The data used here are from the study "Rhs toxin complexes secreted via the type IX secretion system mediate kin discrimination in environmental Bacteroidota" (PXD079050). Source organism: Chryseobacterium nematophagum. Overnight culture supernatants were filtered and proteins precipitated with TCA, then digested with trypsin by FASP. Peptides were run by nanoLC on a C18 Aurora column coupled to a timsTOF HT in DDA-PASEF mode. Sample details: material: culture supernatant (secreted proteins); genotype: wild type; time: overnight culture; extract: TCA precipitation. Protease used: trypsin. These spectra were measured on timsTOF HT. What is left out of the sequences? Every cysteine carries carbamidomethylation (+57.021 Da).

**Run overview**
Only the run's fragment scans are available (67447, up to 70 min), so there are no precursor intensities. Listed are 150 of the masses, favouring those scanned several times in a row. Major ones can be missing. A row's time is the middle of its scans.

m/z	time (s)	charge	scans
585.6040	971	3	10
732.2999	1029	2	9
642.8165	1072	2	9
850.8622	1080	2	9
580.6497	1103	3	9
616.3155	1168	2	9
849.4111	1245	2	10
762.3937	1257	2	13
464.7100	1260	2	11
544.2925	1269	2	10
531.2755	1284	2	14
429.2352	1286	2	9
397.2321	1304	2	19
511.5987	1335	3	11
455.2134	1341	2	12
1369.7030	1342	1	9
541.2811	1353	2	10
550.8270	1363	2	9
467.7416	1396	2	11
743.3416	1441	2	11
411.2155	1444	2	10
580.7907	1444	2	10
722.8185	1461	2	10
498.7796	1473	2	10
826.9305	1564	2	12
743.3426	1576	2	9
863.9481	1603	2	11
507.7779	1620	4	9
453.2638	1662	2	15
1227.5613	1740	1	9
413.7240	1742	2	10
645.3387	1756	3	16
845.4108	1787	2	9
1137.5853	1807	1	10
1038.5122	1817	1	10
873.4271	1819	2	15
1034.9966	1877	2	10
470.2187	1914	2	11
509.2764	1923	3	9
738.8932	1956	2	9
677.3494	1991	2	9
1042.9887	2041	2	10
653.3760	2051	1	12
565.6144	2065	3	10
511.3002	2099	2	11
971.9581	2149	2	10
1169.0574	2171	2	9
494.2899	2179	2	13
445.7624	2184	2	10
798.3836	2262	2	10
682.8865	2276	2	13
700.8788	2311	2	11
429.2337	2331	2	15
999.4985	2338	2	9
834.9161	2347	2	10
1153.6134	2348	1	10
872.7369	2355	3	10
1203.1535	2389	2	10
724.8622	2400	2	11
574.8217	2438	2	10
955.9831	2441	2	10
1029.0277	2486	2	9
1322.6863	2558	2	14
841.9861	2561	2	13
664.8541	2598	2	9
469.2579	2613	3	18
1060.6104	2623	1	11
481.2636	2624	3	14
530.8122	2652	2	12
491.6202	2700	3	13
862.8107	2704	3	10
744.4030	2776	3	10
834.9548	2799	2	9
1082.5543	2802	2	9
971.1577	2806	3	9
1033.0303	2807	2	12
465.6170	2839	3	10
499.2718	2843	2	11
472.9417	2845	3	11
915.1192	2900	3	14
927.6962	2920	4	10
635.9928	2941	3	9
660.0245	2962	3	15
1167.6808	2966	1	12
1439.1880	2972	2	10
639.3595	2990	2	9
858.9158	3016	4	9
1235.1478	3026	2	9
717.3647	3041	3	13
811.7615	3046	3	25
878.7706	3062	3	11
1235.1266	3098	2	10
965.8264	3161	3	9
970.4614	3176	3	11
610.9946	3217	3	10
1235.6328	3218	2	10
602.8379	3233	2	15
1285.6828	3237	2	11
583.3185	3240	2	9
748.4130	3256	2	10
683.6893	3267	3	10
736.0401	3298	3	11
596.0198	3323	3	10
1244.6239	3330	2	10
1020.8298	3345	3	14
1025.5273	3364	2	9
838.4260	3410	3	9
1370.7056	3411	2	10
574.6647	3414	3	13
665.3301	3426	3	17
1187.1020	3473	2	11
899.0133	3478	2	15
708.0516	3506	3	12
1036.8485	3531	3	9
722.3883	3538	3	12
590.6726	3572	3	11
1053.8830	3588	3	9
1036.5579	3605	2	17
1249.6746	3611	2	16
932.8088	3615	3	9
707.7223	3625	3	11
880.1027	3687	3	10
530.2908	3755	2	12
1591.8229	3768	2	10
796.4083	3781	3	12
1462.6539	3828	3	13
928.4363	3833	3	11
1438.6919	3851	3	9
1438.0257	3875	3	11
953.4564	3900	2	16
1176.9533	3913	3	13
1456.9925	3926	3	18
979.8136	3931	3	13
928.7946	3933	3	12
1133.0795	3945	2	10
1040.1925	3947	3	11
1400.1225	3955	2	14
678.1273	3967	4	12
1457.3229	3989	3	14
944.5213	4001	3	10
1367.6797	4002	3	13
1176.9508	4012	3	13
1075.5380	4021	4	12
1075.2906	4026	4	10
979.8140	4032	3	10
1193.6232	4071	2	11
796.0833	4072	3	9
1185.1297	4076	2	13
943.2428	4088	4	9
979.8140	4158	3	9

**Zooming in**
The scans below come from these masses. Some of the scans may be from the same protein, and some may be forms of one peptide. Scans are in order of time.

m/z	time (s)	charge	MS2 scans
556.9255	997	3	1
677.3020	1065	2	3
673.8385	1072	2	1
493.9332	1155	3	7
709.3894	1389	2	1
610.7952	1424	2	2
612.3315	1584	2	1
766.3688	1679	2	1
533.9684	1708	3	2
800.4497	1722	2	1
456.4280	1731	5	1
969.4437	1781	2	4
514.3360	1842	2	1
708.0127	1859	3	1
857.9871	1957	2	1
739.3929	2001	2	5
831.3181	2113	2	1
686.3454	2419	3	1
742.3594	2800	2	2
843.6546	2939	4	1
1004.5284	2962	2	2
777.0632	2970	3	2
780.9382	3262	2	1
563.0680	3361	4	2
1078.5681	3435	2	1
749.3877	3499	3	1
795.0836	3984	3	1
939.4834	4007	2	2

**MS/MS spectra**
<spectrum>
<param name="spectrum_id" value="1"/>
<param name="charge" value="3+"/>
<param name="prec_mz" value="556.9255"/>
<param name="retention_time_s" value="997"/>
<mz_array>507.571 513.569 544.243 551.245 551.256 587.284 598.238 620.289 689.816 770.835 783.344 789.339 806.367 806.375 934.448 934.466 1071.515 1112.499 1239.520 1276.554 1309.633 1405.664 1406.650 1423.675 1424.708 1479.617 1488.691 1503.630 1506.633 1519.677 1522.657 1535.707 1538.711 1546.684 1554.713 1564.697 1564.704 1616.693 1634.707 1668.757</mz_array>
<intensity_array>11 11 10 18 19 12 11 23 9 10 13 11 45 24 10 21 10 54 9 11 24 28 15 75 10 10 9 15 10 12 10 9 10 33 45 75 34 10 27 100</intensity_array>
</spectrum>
Proposed sequence: NMNHTHKWENTEK [99%]
Source protein: Gfo/Idh/MocA family oxidoreductase (D1632_08420, A0A3M7LC60)
Assignments: 1668.76 is parent, 1423.68 is y11, 1554.71 is y12, 806.37 is y6, 1405.66 is y11-18, 1309.63 is y10, 620.29 is y5, 934.47 is y7, 551.25 is parent-17(3+), 1406.65 is y11-17, 789.34 is y6-17, 598.24 is b5, 1522.66 is b12, 1071.52 is y8

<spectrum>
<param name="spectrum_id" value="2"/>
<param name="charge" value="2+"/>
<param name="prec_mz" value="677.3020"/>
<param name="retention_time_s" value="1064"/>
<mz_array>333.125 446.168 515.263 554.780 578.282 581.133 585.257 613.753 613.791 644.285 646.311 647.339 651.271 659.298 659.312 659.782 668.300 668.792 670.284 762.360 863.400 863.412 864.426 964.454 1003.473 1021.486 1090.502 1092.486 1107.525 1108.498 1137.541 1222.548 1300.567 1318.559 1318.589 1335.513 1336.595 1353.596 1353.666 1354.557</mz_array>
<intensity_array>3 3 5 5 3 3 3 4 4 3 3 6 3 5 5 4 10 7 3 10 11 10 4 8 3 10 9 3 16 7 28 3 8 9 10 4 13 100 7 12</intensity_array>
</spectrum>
Proposed sequence: MNSGTTDENGTVK [99%]
Source protein: DUF3298 domain-containing protein (D1632_08925, A0A3M7LCF3)
Assignments: 1353.60 is parent, 863.41 is y8, 668.30 is parent-18(2+), 1021.49 is y10, 762.36 is y7, 1090.50 is y11-18, 964.45 is y9, 668.79 is parent-17(2+), 1108.50 is y11, 647.34 is y6, 1222.55 is y12, 333.13 is b3, 1003.47 is y10-18

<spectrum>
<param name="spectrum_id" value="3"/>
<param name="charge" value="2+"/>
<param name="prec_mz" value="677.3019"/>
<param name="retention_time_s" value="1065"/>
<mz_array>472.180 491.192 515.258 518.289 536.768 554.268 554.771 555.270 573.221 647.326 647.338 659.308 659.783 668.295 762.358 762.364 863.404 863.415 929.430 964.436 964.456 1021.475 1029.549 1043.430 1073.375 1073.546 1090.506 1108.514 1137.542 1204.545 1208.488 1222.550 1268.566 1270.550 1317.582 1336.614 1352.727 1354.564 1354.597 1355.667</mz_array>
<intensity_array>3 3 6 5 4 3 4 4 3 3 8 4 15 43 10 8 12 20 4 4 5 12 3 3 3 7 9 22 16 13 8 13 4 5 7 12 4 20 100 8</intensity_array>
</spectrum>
Same precursor as scan 2 and at about the same time. Shared peaks include scan 2's y6, y7, y8, y9, y10, y11 and y12.
Proposed sequence: MNSGTTDENGTVK [99%]
Source protein: DUF3298 domain-containing protein (D1632_08925, A0A3M7LCF3)
Assignments: 668.30 is parent-18(2+), 1108.51 is y11, 863.42 is y8, 1222.55 is y12, 1204.55 is y12-18, 1021.48 is y10, 1090.51 is y11-18, 647.34 is y6, 762.36 is y7, 964.46 is y9, 518.29 is y5, 491.19 is b5

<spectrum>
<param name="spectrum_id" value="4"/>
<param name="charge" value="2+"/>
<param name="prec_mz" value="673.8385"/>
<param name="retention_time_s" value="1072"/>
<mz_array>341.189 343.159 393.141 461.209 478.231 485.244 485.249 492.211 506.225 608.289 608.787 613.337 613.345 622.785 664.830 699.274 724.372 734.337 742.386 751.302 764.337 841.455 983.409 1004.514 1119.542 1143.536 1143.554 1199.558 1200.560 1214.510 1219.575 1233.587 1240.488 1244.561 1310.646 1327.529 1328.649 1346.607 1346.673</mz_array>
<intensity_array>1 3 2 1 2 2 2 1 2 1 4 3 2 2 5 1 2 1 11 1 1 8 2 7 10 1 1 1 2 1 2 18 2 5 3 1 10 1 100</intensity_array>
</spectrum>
Proposed sequence: INDYVEKGSHGK [99%]
Source protein: Alpha-1-antiproteinase (SERPINA1, P34955, Bos taurus), a common contaminant
Assignments: 1346.67 is parent, 1233.59 is y11, 742.39 is y7, 1119.54 is y10, 841.46 is y8, 1004.51 is y9, 664.83 is parent-18(2+), 608.79 is y11-17(2+), 343.16 is b3, 478.23 is a4, 613.35 is y6, 485.24 is y5, 724.37 is y7-18, 393.14 is int NDY, 1200.56 is b11, 506.23 is b4, 341.19 is y3, 492.21 is int NDYV, 1143.54 is b10, 608.29 is y11-18(2+), 734.34 is b6

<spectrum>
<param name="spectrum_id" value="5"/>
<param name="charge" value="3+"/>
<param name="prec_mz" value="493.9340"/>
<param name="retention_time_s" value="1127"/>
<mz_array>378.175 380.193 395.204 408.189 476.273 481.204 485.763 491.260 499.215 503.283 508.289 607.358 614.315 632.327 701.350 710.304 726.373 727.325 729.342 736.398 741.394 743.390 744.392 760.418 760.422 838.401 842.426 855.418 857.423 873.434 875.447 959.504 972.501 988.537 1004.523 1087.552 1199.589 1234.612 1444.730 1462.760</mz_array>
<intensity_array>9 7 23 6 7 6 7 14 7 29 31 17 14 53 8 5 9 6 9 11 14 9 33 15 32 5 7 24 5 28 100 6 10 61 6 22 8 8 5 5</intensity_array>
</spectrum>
Proposed sequence: unassigned

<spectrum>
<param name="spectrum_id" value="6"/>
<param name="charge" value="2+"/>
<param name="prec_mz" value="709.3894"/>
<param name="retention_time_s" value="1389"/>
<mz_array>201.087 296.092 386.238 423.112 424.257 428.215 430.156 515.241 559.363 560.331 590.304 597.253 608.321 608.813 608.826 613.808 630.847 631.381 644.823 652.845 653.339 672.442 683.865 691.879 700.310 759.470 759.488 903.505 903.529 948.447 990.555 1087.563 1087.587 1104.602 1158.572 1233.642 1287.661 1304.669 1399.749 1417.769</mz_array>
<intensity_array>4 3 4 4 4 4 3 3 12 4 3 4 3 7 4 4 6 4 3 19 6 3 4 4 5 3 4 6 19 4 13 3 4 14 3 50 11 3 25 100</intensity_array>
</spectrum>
Proposed sequence: IAENSGSSLGNLKK [99%]
Source protein: SIMPL domain-containing protein (D1632_04365, A0A3M7LDX1)
Assignments: 1417.77 is parent, 1233.64 is y12, 903.53 is y9, 652.85 is y13(2+), 1104.60 is y11, 990.56 is y10, 559.36 is y5, 1287.66 is y13-17, 608.81 is y12-17(2+), 201.09 is int AE, 608.83 is y12-18(2+)+i, 428.22 is b4, 515.24 is b5, 672.44 is y6, 759.47 is y7, 1304.67 is y13, 608.32 is y12-18(2+), 1087.56 is y11-17

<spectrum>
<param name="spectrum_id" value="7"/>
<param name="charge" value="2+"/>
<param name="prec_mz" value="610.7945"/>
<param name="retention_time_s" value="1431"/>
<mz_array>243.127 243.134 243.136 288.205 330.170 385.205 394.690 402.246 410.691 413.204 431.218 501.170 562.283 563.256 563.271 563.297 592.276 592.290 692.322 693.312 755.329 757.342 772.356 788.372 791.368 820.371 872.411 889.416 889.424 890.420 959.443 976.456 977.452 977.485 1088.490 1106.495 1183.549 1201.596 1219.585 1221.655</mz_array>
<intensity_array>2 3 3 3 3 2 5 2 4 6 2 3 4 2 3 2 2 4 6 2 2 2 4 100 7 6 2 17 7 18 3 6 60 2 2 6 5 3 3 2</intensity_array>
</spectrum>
Proposed sequence: no reliable match

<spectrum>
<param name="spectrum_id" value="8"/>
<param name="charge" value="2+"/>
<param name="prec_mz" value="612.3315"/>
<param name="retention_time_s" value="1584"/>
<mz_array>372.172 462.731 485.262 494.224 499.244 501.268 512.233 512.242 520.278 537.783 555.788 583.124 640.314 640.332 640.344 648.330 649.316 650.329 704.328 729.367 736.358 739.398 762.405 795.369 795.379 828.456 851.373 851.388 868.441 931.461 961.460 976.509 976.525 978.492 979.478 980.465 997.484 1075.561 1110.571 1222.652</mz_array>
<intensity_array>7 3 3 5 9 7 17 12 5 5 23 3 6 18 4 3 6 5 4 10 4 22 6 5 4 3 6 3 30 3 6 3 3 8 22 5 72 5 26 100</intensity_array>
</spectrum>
Proposed sequence: ILEEVKYSDK [99%]
Source protein: Thioredoxin (D1632_11030, A0A3M7LDF9)
Assignments: 997.48 is y8, 868.44 is y7, 1110.57 is y9, 555.79 is y9(2+), 979.48 is y8-18, 739.40 is y6, 640.33 is y5, 512.23 is y4, 499.24 is y8(2+), 520.28 is int EVKY, 980.47 is y8-17, 494.22 is y4-18, 485.26 is b4

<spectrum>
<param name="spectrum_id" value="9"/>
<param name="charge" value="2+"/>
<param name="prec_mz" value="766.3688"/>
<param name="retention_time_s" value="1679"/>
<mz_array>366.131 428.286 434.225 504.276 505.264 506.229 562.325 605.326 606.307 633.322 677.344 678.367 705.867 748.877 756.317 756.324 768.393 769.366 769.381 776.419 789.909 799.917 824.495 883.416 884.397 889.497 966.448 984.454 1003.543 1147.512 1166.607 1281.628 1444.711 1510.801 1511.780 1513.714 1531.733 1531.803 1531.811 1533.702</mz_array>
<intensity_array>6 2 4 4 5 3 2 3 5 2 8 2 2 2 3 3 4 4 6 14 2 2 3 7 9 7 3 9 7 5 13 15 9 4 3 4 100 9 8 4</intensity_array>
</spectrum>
Proposed sequence: SYDYNLVDKSAEK [99%]
Source protein: Small ribosomal subunit protein uS10 (rpsJ, A0A3M7LGA0)
Assignments: 1531.73 is parent, 1281.63 is y11, 776.42 is y7, 1166.61 is y10, 1444.71 is y12, 677.34 is y6, 1003.54 is y9, 889.50 is y8, 366.13 is b3, 434.23 is y4, 756.32 is b6, 562.33 is y5
Further peaks fit a co-eluting peptide: VTVKPNGKPVM(+15.99)ENTSGASTYTDYTGVNSK (4+), giving 428.29 is b4, 504.28 is y5, 605.33 is y6, 768.39 is y7, 824.50 is b8, 883.42 is y8

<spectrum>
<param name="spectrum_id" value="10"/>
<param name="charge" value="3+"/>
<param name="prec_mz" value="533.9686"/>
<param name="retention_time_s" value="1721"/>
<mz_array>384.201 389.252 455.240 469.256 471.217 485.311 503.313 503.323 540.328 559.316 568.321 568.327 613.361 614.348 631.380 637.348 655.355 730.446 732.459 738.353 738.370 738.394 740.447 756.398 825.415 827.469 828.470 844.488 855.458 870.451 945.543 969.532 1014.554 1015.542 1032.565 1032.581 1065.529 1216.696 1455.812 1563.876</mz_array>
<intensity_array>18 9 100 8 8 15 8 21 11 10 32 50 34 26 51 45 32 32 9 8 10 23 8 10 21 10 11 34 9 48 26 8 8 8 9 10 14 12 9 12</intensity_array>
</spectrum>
Proposed sequence: HFVALSTNVQEVKK [99%]
Source protein: Glucose-6-phosphate isomerase (pgi, A0A3M7LCY7)
Assignments: 455.24 is b4, 631.38 is y5, 568.33 is b5, 870.45 is b8, 637.35 is b6-18, 844.49 is y7, 613.36 is y5-18, 730.45 is y6, 655.36 is b6, 614.35 is y5-17, 945.54 is y8, 738.39 is b7-18, 503.32 is y4, 384.20 is b3, 485.31 is y4-18, 1216.70 is y11, 540.33 is a5, 756.40 is b7, 827.47 is y7-17, 1032.57 is y9, 969.53 is b9, 1015.54 is y9-17, 471.22 is int NVQE, 1014.55 is y9-18

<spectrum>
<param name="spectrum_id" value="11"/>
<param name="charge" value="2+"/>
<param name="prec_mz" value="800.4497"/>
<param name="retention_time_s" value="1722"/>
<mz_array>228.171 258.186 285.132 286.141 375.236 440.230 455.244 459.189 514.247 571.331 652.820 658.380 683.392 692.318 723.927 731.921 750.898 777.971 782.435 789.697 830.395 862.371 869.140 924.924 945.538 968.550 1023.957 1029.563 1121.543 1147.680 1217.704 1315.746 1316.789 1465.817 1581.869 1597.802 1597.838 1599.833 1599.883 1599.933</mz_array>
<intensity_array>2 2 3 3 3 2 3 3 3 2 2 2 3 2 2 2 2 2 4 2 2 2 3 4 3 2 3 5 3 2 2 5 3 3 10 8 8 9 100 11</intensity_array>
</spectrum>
Proposed sequence: HFVALSTNVQEVKK [90%]
Source protein: Glucose-6-phosphate isomerase (pgi, A0A3M7LCY7)
Assignments: 1599.88 is parent, 1315.75 is y12, 285.13 is b2, 455.24 is b4, 945.54 is y8, 658.38 is y12(2+), 731.92 is y13(2+), 258.19 is y2-17

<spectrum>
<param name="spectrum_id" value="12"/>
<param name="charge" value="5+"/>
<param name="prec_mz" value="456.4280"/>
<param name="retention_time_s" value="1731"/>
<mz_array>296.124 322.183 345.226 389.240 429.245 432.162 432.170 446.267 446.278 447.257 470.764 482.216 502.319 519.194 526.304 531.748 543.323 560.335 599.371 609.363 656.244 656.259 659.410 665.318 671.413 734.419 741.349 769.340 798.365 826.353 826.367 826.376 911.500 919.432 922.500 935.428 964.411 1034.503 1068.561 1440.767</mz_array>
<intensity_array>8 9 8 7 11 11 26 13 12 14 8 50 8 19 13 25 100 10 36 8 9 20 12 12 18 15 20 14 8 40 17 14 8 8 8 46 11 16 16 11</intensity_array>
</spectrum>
Proposed sequence: RCDSHLGHVFEDGPKPTGLR [99%]
Source protein: peptide-methionine (R)-S-oxide reductase (msrB, A0A3M7LDZ4)
Assignments: 543.32 is y5, 482.22 is b8(2+), 531.75 is b9(2+), 741.35 is a6, 656.26 is b5, 519.19 is b4, 671.41 is y6, 826.37 is b7, 769.34 is b6, 446.27 is y4, 526.30 is y5-17, 432.16 is b3, 429.25 is y4-17, 798.37 is a7, 470.76 is y9(2+), 345.23 is y3, 922.50 is y9-18

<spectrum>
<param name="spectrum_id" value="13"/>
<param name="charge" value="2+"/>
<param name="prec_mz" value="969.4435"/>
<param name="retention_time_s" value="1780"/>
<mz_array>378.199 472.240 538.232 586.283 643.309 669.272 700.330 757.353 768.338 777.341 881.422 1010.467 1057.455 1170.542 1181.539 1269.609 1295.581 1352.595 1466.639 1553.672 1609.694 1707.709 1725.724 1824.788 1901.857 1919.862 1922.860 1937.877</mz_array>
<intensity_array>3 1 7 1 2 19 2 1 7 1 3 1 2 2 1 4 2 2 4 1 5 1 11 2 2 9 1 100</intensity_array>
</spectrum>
Proposed sequence: unidentified
Part of the spectrum fits: IVDGSGGGGGGNQLVMCGSSK (2+), giving 378.20 is y4, 472.24 is b5, 538.23 is y5, 586.28 is b7, 643.31 is b8, 669.27 is y6, 700.33 is b9, 768.34 is y7, 881.42 is y8

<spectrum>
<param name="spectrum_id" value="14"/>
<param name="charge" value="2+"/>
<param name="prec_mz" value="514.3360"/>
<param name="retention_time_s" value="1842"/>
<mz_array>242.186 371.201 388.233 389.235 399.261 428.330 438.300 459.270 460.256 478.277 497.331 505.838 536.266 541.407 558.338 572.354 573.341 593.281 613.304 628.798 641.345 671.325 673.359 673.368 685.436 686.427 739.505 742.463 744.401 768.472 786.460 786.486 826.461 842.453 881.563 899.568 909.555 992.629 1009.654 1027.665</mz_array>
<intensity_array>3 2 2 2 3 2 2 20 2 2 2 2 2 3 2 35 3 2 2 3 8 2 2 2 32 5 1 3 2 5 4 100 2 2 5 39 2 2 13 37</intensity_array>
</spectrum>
Proposed sequence: KLTIIAVNR [99%]
Source protein: Thioredoxin (D1632_11030, A0A3M7LDF9)
Assignments: 786.49 is y7, 899.57 is y8, 1027.67 is parent, 572.35 is y5, 685.44 is y6, 459.27 is y4, 768.47 is y7-18, 881.56 is y8-18, 399.26 is int TIIA, 242.19 is b2, 371.20 is y3-17, 388.23 is y3, 739.51 is b7

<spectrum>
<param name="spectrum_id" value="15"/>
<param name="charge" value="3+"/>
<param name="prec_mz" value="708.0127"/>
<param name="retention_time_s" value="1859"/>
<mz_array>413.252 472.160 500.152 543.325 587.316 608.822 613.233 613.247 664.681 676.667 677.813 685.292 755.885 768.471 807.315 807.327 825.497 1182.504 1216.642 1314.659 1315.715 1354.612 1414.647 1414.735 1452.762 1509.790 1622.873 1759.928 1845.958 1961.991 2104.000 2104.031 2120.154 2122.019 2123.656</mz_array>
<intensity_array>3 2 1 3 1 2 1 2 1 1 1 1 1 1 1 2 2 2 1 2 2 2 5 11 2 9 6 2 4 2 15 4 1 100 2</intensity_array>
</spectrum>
Proposed sequence: CDSHLGHVFEDGPKPTGLR [99%]
Source protein: peptide-methionine (R)-S-oxide reductase (msrB, A0A3M7LDZ4)
Assignments: 2122.02 is parent, 1509.79 is y14, 1622.87 is y15, 543.33 is y5, 413.25 is y8(2+), 1961.99 is y18, 608.82 is y11(2+), 1315.72 is y12, 1452.76 is y13, 825.50 is y8, 472.16 is a4, 1759.93 is y16, 1182.50 is b10, 613.23 is b5, 768.47 is y7, 1216.64 is y11, 807.32 is b7, 500.15 is b4, 587.32 is y16(3+)

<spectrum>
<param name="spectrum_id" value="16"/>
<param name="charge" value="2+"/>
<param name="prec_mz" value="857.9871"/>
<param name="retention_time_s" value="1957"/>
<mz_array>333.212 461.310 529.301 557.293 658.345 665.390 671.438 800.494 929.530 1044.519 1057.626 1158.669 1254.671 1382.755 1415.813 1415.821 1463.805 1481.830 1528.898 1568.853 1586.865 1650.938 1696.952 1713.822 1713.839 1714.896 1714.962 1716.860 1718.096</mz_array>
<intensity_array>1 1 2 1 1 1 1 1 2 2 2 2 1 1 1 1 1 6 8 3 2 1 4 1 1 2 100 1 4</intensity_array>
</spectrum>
Proposed sequence: ADLSGITKEQ(+0.98)PLKVSK [99%]
Source protein: Alpha-1-antiproteinase (SERPINA1, P34955, Bos taurus), a common contaminant
Assignments: 1714.96 is parent, 1528.90 is y14, 1481.83 is b14, 1568.85 is b15, 1057.63 is y9, 1044.52 is b10, 1158.67 is y10, 529.30 is a6, 929.53 is y8, 461.31 is y4, 333.21 is y3, 557.29 is b6, 671.44 is y6, 1463.81 is b14-18, 800.49 is y7, 1382.76 is b13, 1415.81 is y13, 658.35 is b7, 1254.67 is b12

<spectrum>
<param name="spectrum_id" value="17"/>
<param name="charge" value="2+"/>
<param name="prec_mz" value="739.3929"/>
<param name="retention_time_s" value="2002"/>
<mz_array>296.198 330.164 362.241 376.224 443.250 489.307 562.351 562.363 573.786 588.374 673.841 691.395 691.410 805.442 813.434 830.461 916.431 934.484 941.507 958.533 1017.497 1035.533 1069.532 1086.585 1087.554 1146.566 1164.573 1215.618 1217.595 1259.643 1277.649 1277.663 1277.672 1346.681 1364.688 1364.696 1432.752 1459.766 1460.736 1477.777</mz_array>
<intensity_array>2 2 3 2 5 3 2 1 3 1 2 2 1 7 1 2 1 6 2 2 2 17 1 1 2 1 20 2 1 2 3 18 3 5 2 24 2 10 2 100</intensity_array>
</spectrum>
Proposed sequence: SLLEGNTKPEYVK [75%]
Source protein: Amino acid adenylation domain-containing protein (D1631_11280, A0A3M7TFW1), if the peptide is right
Assignments: 1477.78 is parent, 1164.57 is y10, 1035.53 is y9, 443.25 is b4, 573.79 is y10-18(2+), 1277.67 is y11, 296.20 is b3-18, 1259.64 is y11-18, 1146.57 is y10-18, 1069.53 is b10

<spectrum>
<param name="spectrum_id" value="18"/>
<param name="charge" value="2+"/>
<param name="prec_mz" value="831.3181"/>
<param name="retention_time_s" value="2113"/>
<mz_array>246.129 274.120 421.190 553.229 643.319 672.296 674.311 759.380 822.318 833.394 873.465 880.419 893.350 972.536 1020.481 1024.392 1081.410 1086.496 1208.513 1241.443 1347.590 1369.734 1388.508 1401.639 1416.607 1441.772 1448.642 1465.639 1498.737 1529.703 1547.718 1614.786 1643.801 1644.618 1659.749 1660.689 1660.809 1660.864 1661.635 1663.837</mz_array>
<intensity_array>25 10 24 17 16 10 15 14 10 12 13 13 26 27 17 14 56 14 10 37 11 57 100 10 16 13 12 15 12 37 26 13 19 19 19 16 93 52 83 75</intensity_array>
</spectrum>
Proposed sequence: CIFCGMCEEACPK [90%]
Source protein: NADH-quinone oxidoreductase subunit I (nuoI, A0A3M7LFL3)
Assignments: 1388.51 is y11, 1081.41 is y9, 1241.44 is y10, 893.35 is y7, 246.13 is a2, 421.19 is b3, 1024.39 is y8, 274.12 is b2, 822.32 is parent-18(2+)

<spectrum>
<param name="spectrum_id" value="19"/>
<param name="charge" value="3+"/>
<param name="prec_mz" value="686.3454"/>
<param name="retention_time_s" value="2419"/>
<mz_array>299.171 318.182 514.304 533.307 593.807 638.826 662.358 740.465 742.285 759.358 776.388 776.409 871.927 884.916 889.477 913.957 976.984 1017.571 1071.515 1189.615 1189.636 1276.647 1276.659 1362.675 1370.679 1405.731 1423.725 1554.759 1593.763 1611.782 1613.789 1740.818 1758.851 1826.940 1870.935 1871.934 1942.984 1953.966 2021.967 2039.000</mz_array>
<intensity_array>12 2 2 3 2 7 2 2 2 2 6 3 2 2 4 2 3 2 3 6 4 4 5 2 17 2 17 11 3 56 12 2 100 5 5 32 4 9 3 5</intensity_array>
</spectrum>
Proposed sequence: NAIFGMFSGDKINETEKR [99%]
Source protein: Glucose-6-phosphate isomerase (pgi, A0A3M7LCY7)
Assignments: 1758.85 is y15, 1611.78 is y14, 1871.93 is y16, 1423.73 is y12, 299.17 is b3, 1554.76 is y13, 638.83 is y11(2+), 776.39 is y6, 1189.62 is y10, 1276.65 is y11, 1942.98 is y17, 889.48 is y7, 533.31 is y4, 1593.76 is y14-18, 1017.57 is y8, 1405.73 is y12-18, 1740.82 is y15-18, 318.18 is int IFG, 759.36 is y6-17, 662.36 is y5

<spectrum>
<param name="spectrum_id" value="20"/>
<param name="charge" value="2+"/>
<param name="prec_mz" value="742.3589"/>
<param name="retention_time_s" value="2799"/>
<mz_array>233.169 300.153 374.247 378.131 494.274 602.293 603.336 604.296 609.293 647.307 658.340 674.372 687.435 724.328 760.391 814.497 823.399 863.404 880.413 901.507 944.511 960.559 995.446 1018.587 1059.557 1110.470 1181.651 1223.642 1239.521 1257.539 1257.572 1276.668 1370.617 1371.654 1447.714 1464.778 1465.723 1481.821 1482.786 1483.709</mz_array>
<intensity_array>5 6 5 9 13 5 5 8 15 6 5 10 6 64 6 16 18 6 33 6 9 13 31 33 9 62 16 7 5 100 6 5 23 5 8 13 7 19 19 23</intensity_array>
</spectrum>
Proposed sequence: ILFDDGVDDTFAR [99%]
Source protein: Efflux RND transporter permease subunit (D1632_17225, A0A3M7L7W4)
Assignments: 1257.54 is y11, 724.33 is y6, 1110.47 is y10, 880.41 is y8, 995.45 is y9, 1483.71 is parent, 1370.62 is y12, 823.40 is y7, 609.29 is y5, 494.27 is y4, 378.13 is int FDD, 604.30 is b5, 863.40 is y8-17, 760.39 is b7, 374.25 is b3, 1239.52 is y11-18

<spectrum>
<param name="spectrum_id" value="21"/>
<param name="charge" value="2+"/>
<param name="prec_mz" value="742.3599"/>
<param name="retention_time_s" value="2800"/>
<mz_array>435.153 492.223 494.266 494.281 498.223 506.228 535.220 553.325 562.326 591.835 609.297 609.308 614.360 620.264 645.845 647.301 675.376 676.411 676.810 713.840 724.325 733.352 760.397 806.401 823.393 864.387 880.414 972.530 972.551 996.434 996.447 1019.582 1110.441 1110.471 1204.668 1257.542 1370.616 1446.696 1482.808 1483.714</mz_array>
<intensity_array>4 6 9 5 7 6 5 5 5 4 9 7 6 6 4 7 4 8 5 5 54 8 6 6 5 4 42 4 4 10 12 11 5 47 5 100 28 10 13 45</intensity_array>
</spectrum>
The same precursor as scan 20 and at about the same time. Recurring here: scan 20's y4, y5, y6, y7, y8, y10, y11 and y12.
Proposed sequence: ILFDDGVDDTFAR [99%]
Source protein: Efflux RND transporter permease subunit (D1632_17225, A0A3M7L7W4)
Assignments: 1257.54 is y11, 724.33 is y6, 1110.47 is y10, 880.41 is y8, 1370.62 is y12, 609.30 is y5, 494.27 is y4, 733.35 is parent-18(2+), 498.22 is y9(2+), 620.26 is y11-18(2+), 823.39 is y7, 676.81 is y12-18(2+), 435.15 is int FDDG

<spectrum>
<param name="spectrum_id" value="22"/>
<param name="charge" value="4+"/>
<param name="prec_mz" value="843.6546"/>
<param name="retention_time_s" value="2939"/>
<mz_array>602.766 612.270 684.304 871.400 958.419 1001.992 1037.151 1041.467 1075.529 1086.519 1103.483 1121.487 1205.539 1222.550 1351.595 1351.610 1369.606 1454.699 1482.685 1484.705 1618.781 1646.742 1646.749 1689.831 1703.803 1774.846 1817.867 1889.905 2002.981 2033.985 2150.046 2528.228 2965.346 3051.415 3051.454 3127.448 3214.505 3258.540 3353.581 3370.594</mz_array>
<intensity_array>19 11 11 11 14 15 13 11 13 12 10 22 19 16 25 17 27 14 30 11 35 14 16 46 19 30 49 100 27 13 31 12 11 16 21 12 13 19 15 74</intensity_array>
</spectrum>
Proposed sequence: not identified

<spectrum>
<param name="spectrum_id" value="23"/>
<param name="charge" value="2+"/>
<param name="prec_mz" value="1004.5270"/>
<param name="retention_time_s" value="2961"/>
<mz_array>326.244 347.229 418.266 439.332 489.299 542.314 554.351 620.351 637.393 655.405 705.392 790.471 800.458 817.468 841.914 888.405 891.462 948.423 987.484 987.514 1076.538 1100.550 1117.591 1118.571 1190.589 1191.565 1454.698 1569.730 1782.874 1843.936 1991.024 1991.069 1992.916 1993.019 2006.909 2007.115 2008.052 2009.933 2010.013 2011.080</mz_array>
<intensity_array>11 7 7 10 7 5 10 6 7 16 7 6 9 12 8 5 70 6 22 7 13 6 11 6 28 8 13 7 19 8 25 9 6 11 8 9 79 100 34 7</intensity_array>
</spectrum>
Proposed sequence: ILVLDTYNANPSSMAASLK [99%]
Source protein: UDP-N-acetylmuramoyl-tripeptide--D-alanyl-D-alanine ligase (murF, A0A3M7LBW2)
Assignments: 2008.05 is parent, 891.46 is y9, 1190.59 is y12, 987.48 is y10-18, 655.41 is b6, 1076.54 is y11, 1454.70 is y14, 326.24 is b3, 1117.59 is b10, 439.33 is b4, 554.35 is b5, 800.46 is b7-18, 1843.94 is b18-18, 841.91 is y16(2+), 489.30 is y5, 1569.73 is y15, 637.39 is b6-18, 418.27 is y4, 347.23 is y3, 1100.55 is b10-17, 620.35 is y6

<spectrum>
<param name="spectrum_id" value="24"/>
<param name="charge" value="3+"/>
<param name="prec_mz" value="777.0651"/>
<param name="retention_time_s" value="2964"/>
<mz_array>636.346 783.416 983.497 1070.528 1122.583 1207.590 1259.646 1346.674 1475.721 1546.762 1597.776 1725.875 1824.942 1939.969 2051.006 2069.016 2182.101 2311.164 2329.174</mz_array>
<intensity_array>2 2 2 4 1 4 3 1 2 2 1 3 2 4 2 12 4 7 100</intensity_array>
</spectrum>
Proposed sequence: FLEDVKNLYHSEAFSINFR [99%]
Source protein: Alpha-1-antiproteinase (SERPINA1, P34955, Bos taurus), a common contaminant
Assignments: 2329.17 is parent, 2069.02 is y17, 1207.59 is y10, 2182.10 is y18, 1939.97 is y16, 1070.53 is y9, 1725.88 is y14, 1259.65 is b10, 2051.01 is y17-18, 783.42 is y6, 1475.72 is b12, 1824.94 is y15, 1546.76 is b13, 983.50 is y8, 636.35 is y5, 1597.78 is y13, 1346.67 is b11, 1122.58 is b9

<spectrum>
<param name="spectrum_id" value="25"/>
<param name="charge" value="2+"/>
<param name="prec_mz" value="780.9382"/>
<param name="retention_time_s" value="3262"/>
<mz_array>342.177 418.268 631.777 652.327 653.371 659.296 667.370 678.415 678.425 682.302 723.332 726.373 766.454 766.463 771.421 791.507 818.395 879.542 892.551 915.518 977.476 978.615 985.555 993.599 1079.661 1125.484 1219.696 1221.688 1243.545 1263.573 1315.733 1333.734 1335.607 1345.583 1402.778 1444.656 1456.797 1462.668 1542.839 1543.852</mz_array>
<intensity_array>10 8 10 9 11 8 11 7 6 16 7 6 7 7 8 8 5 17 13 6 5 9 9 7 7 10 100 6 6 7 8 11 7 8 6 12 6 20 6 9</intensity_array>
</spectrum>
Proposed sequence: NLNPETTLFIIASK [99%]
Source protein: Glucose-6-phosphate isomerase (pgi, A0A3M7LCY7)
Assignments: 1219.70 is y11, 892.55 is y8, 1333.73 is y12, 667.37 is y12(2+), 342.18 is b3, 791.51 is y7, 1315.73 is y12-18, 418.27 is y4, 678.42 is y6, 993.60 is y9

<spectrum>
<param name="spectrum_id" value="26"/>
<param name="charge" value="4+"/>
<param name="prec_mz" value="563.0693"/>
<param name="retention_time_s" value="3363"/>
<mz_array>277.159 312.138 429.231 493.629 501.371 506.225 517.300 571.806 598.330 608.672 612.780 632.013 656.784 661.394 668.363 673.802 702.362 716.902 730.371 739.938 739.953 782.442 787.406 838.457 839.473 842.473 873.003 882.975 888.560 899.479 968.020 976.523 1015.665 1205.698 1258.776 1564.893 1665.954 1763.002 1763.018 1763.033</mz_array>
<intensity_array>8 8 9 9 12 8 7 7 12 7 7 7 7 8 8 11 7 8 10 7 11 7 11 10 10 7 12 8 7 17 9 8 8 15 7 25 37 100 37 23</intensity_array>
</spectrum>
Proposed sequence: IIEMPTSGYIEKDLSAILKK [90%]
Source protein: Thioredoxin (D1632_11030, A0A3M7LDF9)
Assignments: 1763.00 is y16, 1665.95 is y15, 1564.89 is y14, 873.00 is y16-18(2+), 501.37 is y4, 787.41 is b14-17(2+), 730.37 is b13-18(2+), 1015.67 is y9, 506.23 is int PTSGY, 632.01 is y17(3+)

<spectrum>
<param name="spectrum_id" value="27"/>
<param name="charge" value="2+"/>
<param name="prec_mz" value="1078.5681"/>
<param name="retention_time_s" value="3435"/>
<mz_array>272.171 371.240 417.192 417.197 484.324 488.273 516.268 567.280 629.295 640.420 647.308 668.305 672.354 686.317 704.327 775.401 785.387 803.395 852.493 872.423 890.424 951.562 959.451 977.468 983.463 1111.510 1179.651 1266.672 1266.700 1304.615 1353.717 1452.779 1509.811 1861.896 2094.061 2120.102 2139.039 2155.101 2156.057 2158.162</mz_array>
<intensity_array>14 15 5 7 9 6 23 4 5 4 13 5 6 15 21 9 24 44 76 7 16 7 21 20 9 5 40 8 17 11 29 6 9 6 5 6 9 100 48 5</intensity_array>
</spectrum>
Proposed sequence: STLDVMGVSSPMVPDGVLVPR [99%]
Source protein: Uncharacterized protein (D1632_01880, A0A3M7LDC3)
Assignments: 852.49 is y8, 803.40 is b8, 1179.65 is y11, 1353.72 is y13, 785.39 is b8-18, 516.27 is b5, 959.45 is b10-18, 704.33 is b7, 977.47 is b10, 1266.70 is y12, 890.42 is b9, 371.24 is y3, 686.32 is b7-18, 272.17 is y2, 647.31 is b6, 1304.62 is b13, 775.40 is a8, 1509.81 is y15, 484.32 is y4, 417.20 is b4, 951.56 is y9, 872.42 is b9-18, 488.27 is a5, 1452.78 is y14, 629.30 is b6-18, 640.42 is y6

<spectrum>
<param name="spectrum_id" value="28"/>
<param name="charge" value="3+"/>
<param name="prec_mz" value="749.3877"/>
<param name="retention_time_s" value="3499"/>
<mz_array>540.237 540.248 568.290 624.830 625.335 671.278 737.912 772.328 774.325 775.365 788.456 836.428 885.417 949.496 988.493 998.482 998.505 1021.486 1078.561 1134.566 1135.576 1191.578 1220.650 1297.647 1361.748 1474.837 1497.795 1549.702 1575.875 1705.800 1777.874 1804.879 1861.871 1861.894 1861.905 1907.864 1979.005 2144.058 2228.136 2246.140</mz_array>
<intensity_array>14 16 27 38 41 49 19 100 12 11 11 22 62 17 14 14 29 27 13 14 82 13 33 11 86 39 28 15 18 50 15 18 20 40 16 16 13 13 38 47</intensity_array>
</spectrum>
Proposed sequence: IHNKDLDIEGLLLTMYDSR [99%]
Source protein: ParA family protein (D1631_14660, A0A3M7THP7)
Assignments: 772.33 is y6, 1361.75 is b12, 1135.58 is b10, 885.42 is y7, 671.28 is y5, 2246.14 is parent, 625.34 is b11(2+)+i, 1474.84 is b13, 624.83 is b11(2+), 998.51 is y8, 568.29 is b10(2+), 836.43 is b7, 737.91 is b13(2+), 1575.88 is b14, 949.50 is b8, 540.24 is y4, 1979.01 is y17-17, 1078.56 is b9, 788.46 is b14(2+), 1297.65 is y11

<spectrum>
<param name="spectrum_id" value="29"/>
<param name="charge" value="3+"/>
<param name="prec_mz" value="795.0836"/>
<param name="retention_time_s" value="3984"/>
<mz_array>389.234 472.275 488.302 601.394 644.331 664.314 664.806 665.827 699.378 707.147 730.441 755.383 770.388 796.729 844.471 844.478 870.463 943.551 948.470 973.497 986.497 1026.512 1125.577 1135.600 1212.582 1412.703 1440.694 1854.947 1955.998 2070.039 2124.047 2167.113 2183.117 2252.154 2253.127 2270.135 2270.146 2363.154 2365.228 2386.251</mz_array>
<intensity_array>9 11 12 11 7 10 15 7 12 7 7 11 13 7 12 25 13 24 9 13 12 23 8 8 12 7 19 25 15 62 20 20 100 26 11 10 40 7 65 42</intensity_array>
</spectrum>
Proposed sequence: LSINTDARDPEDIVNEIVEKL [99%]
Source protein: Shikimate kinase (aroK, A0A3M7LBW0)
Assignments: 2183.12 is y19, 2070.04 is y18, 2270.15 is y20, 2252.15 is b20, 1854.95 is y16, 844.48 is y7, 943.55 is y8, 1026.51 is y18-18(2+), 2124.05 is b19, 1440.69 is b13, 1956.00 is y17, 770.39 is b14(2+), 870.46 is y15(2+), 986.50 is b9, 1212.58 is b11, 699.38 is y12(2+), 488.30 is y4, 472.28 is y8(2+), 601.39 is y5, 2253.13 is y20-17, 664.31 is b12(2+), 389.23 is y3, 948.47 is b17(2+), 1135.60 is y20(2+), 1412.70 is a13, 730.44 is y6, 644.33 is b6

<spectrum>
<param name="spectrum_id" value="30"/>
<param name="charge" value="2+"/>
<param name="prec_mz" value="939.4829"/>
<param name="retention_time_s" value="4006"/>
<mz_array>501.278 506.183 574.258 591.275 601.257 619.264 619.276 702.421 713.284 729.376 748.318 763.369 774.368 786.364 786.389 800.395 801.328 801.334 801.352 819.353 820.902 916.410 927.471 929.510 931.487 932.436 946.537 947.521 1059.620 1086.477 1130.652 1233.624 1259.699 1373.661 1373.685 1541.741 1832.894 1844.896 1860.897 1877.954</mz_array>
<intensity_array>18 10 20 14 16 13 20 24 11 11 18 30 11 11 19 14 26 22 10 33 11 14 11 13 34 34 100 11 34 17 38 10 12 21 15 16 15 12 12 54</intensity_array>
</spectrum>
Proposed sequence: EDFNLEALPFSLLQNK [90%]
Source protein: FAA hydrolase family protein (D1632_06215, A0A3M7LCI9)
Assignments: 946.54 is y8, 1877.95 is parent, 1130.65 is y10, 1059.62 is y9, 932.44 is b8, 819.35 is b7, 702.42 is y6, 801.33 is b7-18, 619.28 is b5, 748.32 is b6, 601.26 is b5-18, 591.28 is a5, 929.51 is y8-17, 1259.70 is y11, 506.18 is b4

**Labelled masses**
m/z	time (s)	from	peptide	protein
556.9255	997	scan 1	NMNHTHKWENTEK	Gfo/Idh/MocA family oxidoreductase (A0A3M7LC60)
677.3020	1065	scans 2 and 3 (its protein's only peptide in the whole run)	MNSGTTDENGTVK	DUF3298 domain-containing protein (A0A3M7LCF3) (rests on one peptide)
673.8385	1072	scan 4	INDYVEKGSHGK	SERPINA1 of Bos taurus, a contaminant
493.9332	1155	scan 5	unlabelled	-
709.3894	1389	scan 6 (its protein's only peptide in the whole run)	IAENSGSSLGNLKK	SIMPL domain-containing protein (A0A3M7LDX1) (rests on one peptide)
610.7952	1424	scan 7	unlabelled	-
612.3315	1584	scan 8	ILEEVKYSDK	Thioredoxin (A0A3M7LDF9)
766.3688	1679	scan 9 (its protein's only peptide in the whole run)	SYDYNLVDKSAEK	rpsJ (rests on one peptide)
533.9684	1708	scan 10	HFVALSTNVQEVKK	pgi
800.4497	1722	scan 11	HFVALSTNVQEVKK	pgi
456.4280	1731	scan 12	RCDSHLGHVFEDGPKPTGLR	msrB
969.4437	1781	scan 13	unlabelled	-
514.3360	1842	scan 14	KLTIIAVNR	Thioredoxin (A0A3M7LDF9)
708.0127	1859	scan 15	CDSHLGHVFEDGPKPTGLR	msrB
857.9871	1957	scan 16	ADLSGITKEQ(+0.98)PLKVSK	SERPINA1 of Bos taurus, a contaminant
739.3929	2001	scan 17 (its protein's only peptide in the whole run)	SLLEGNTKPEYVK (uncertain)	Amino acid adenylation domain-containing protein (A0A3M7TFW1), if the peptide is right (rests on one peptide)
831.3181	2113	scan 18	CIFCGMCEEACPK	nuoI
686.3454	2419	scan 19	NAIFGMFSGDKINETEKR	pgi
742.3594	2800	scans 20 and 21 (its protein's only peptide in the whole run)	ILFDDGVDDTFAR	Efflux RND transporter permease subunit (A0A3M7L7W4) (rests on one peptide)
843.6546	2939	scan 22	unlabelled	-
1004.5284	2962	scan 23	ILVLDTYNANPSSMAASLK	murF
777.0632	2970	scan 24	FLEDVKNLYHSEAFSINFR	SERPINA1 of Bos taurus, a contaminant
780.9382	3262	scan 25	NLNPETTLFIIASK	pgi
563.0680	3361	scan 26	IIEMPTSGYIEKDLSAILKK	Thioredoxin (A0A3M7LDF9)
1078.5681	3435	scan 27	STLDVMGVSSPMVPDGVLVPR	Uncharacterized protein (A0A3M7LDC3)
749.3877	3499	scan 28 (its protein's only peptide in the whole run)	IHNKDLDIEGLLLTMYDSR	ParA family protein (A0A3M7THP7) (rests on one peptide)
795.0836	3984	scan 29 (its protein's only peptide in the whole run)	LSINTDARDPEDIVNEIVEKL	aroK (rests on one peptide)
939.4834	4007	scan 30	EDFNLEALPFSLLQNK	FAA hydrolase family protein (A0A3M7LCI9)

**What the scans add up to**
- Scans 4, 16 and 24: 3 peptides of Alpha-1-antiproteinase (SERPINA1, P34955, Bos taurus), a common contaminant. These scans cover residues 152-170, 179-190 and 338-353 of its 416 residues.
- Scans 8, 14 and 26: 3 peptides of Thioredoxin (D1632_11030, A0A3M7LDF9). These scans cover residues 107-125 and 157-176 of its 187 residues.
- Scans 10, 11, 19 and 25: 3 peptides of Glucose-6-phosphate isomerase (pgi, A0A3M7LCY7). These scans cover residues 76-93, 194-207 and 237-250 of its 546 residues.
- Scans 12 and 15: 2 peptides of peptide-methionine (R)-S-oxide reductase (msrB, A0A3M7LDZ4). These scans cover residues 113-132 of its 148 residues.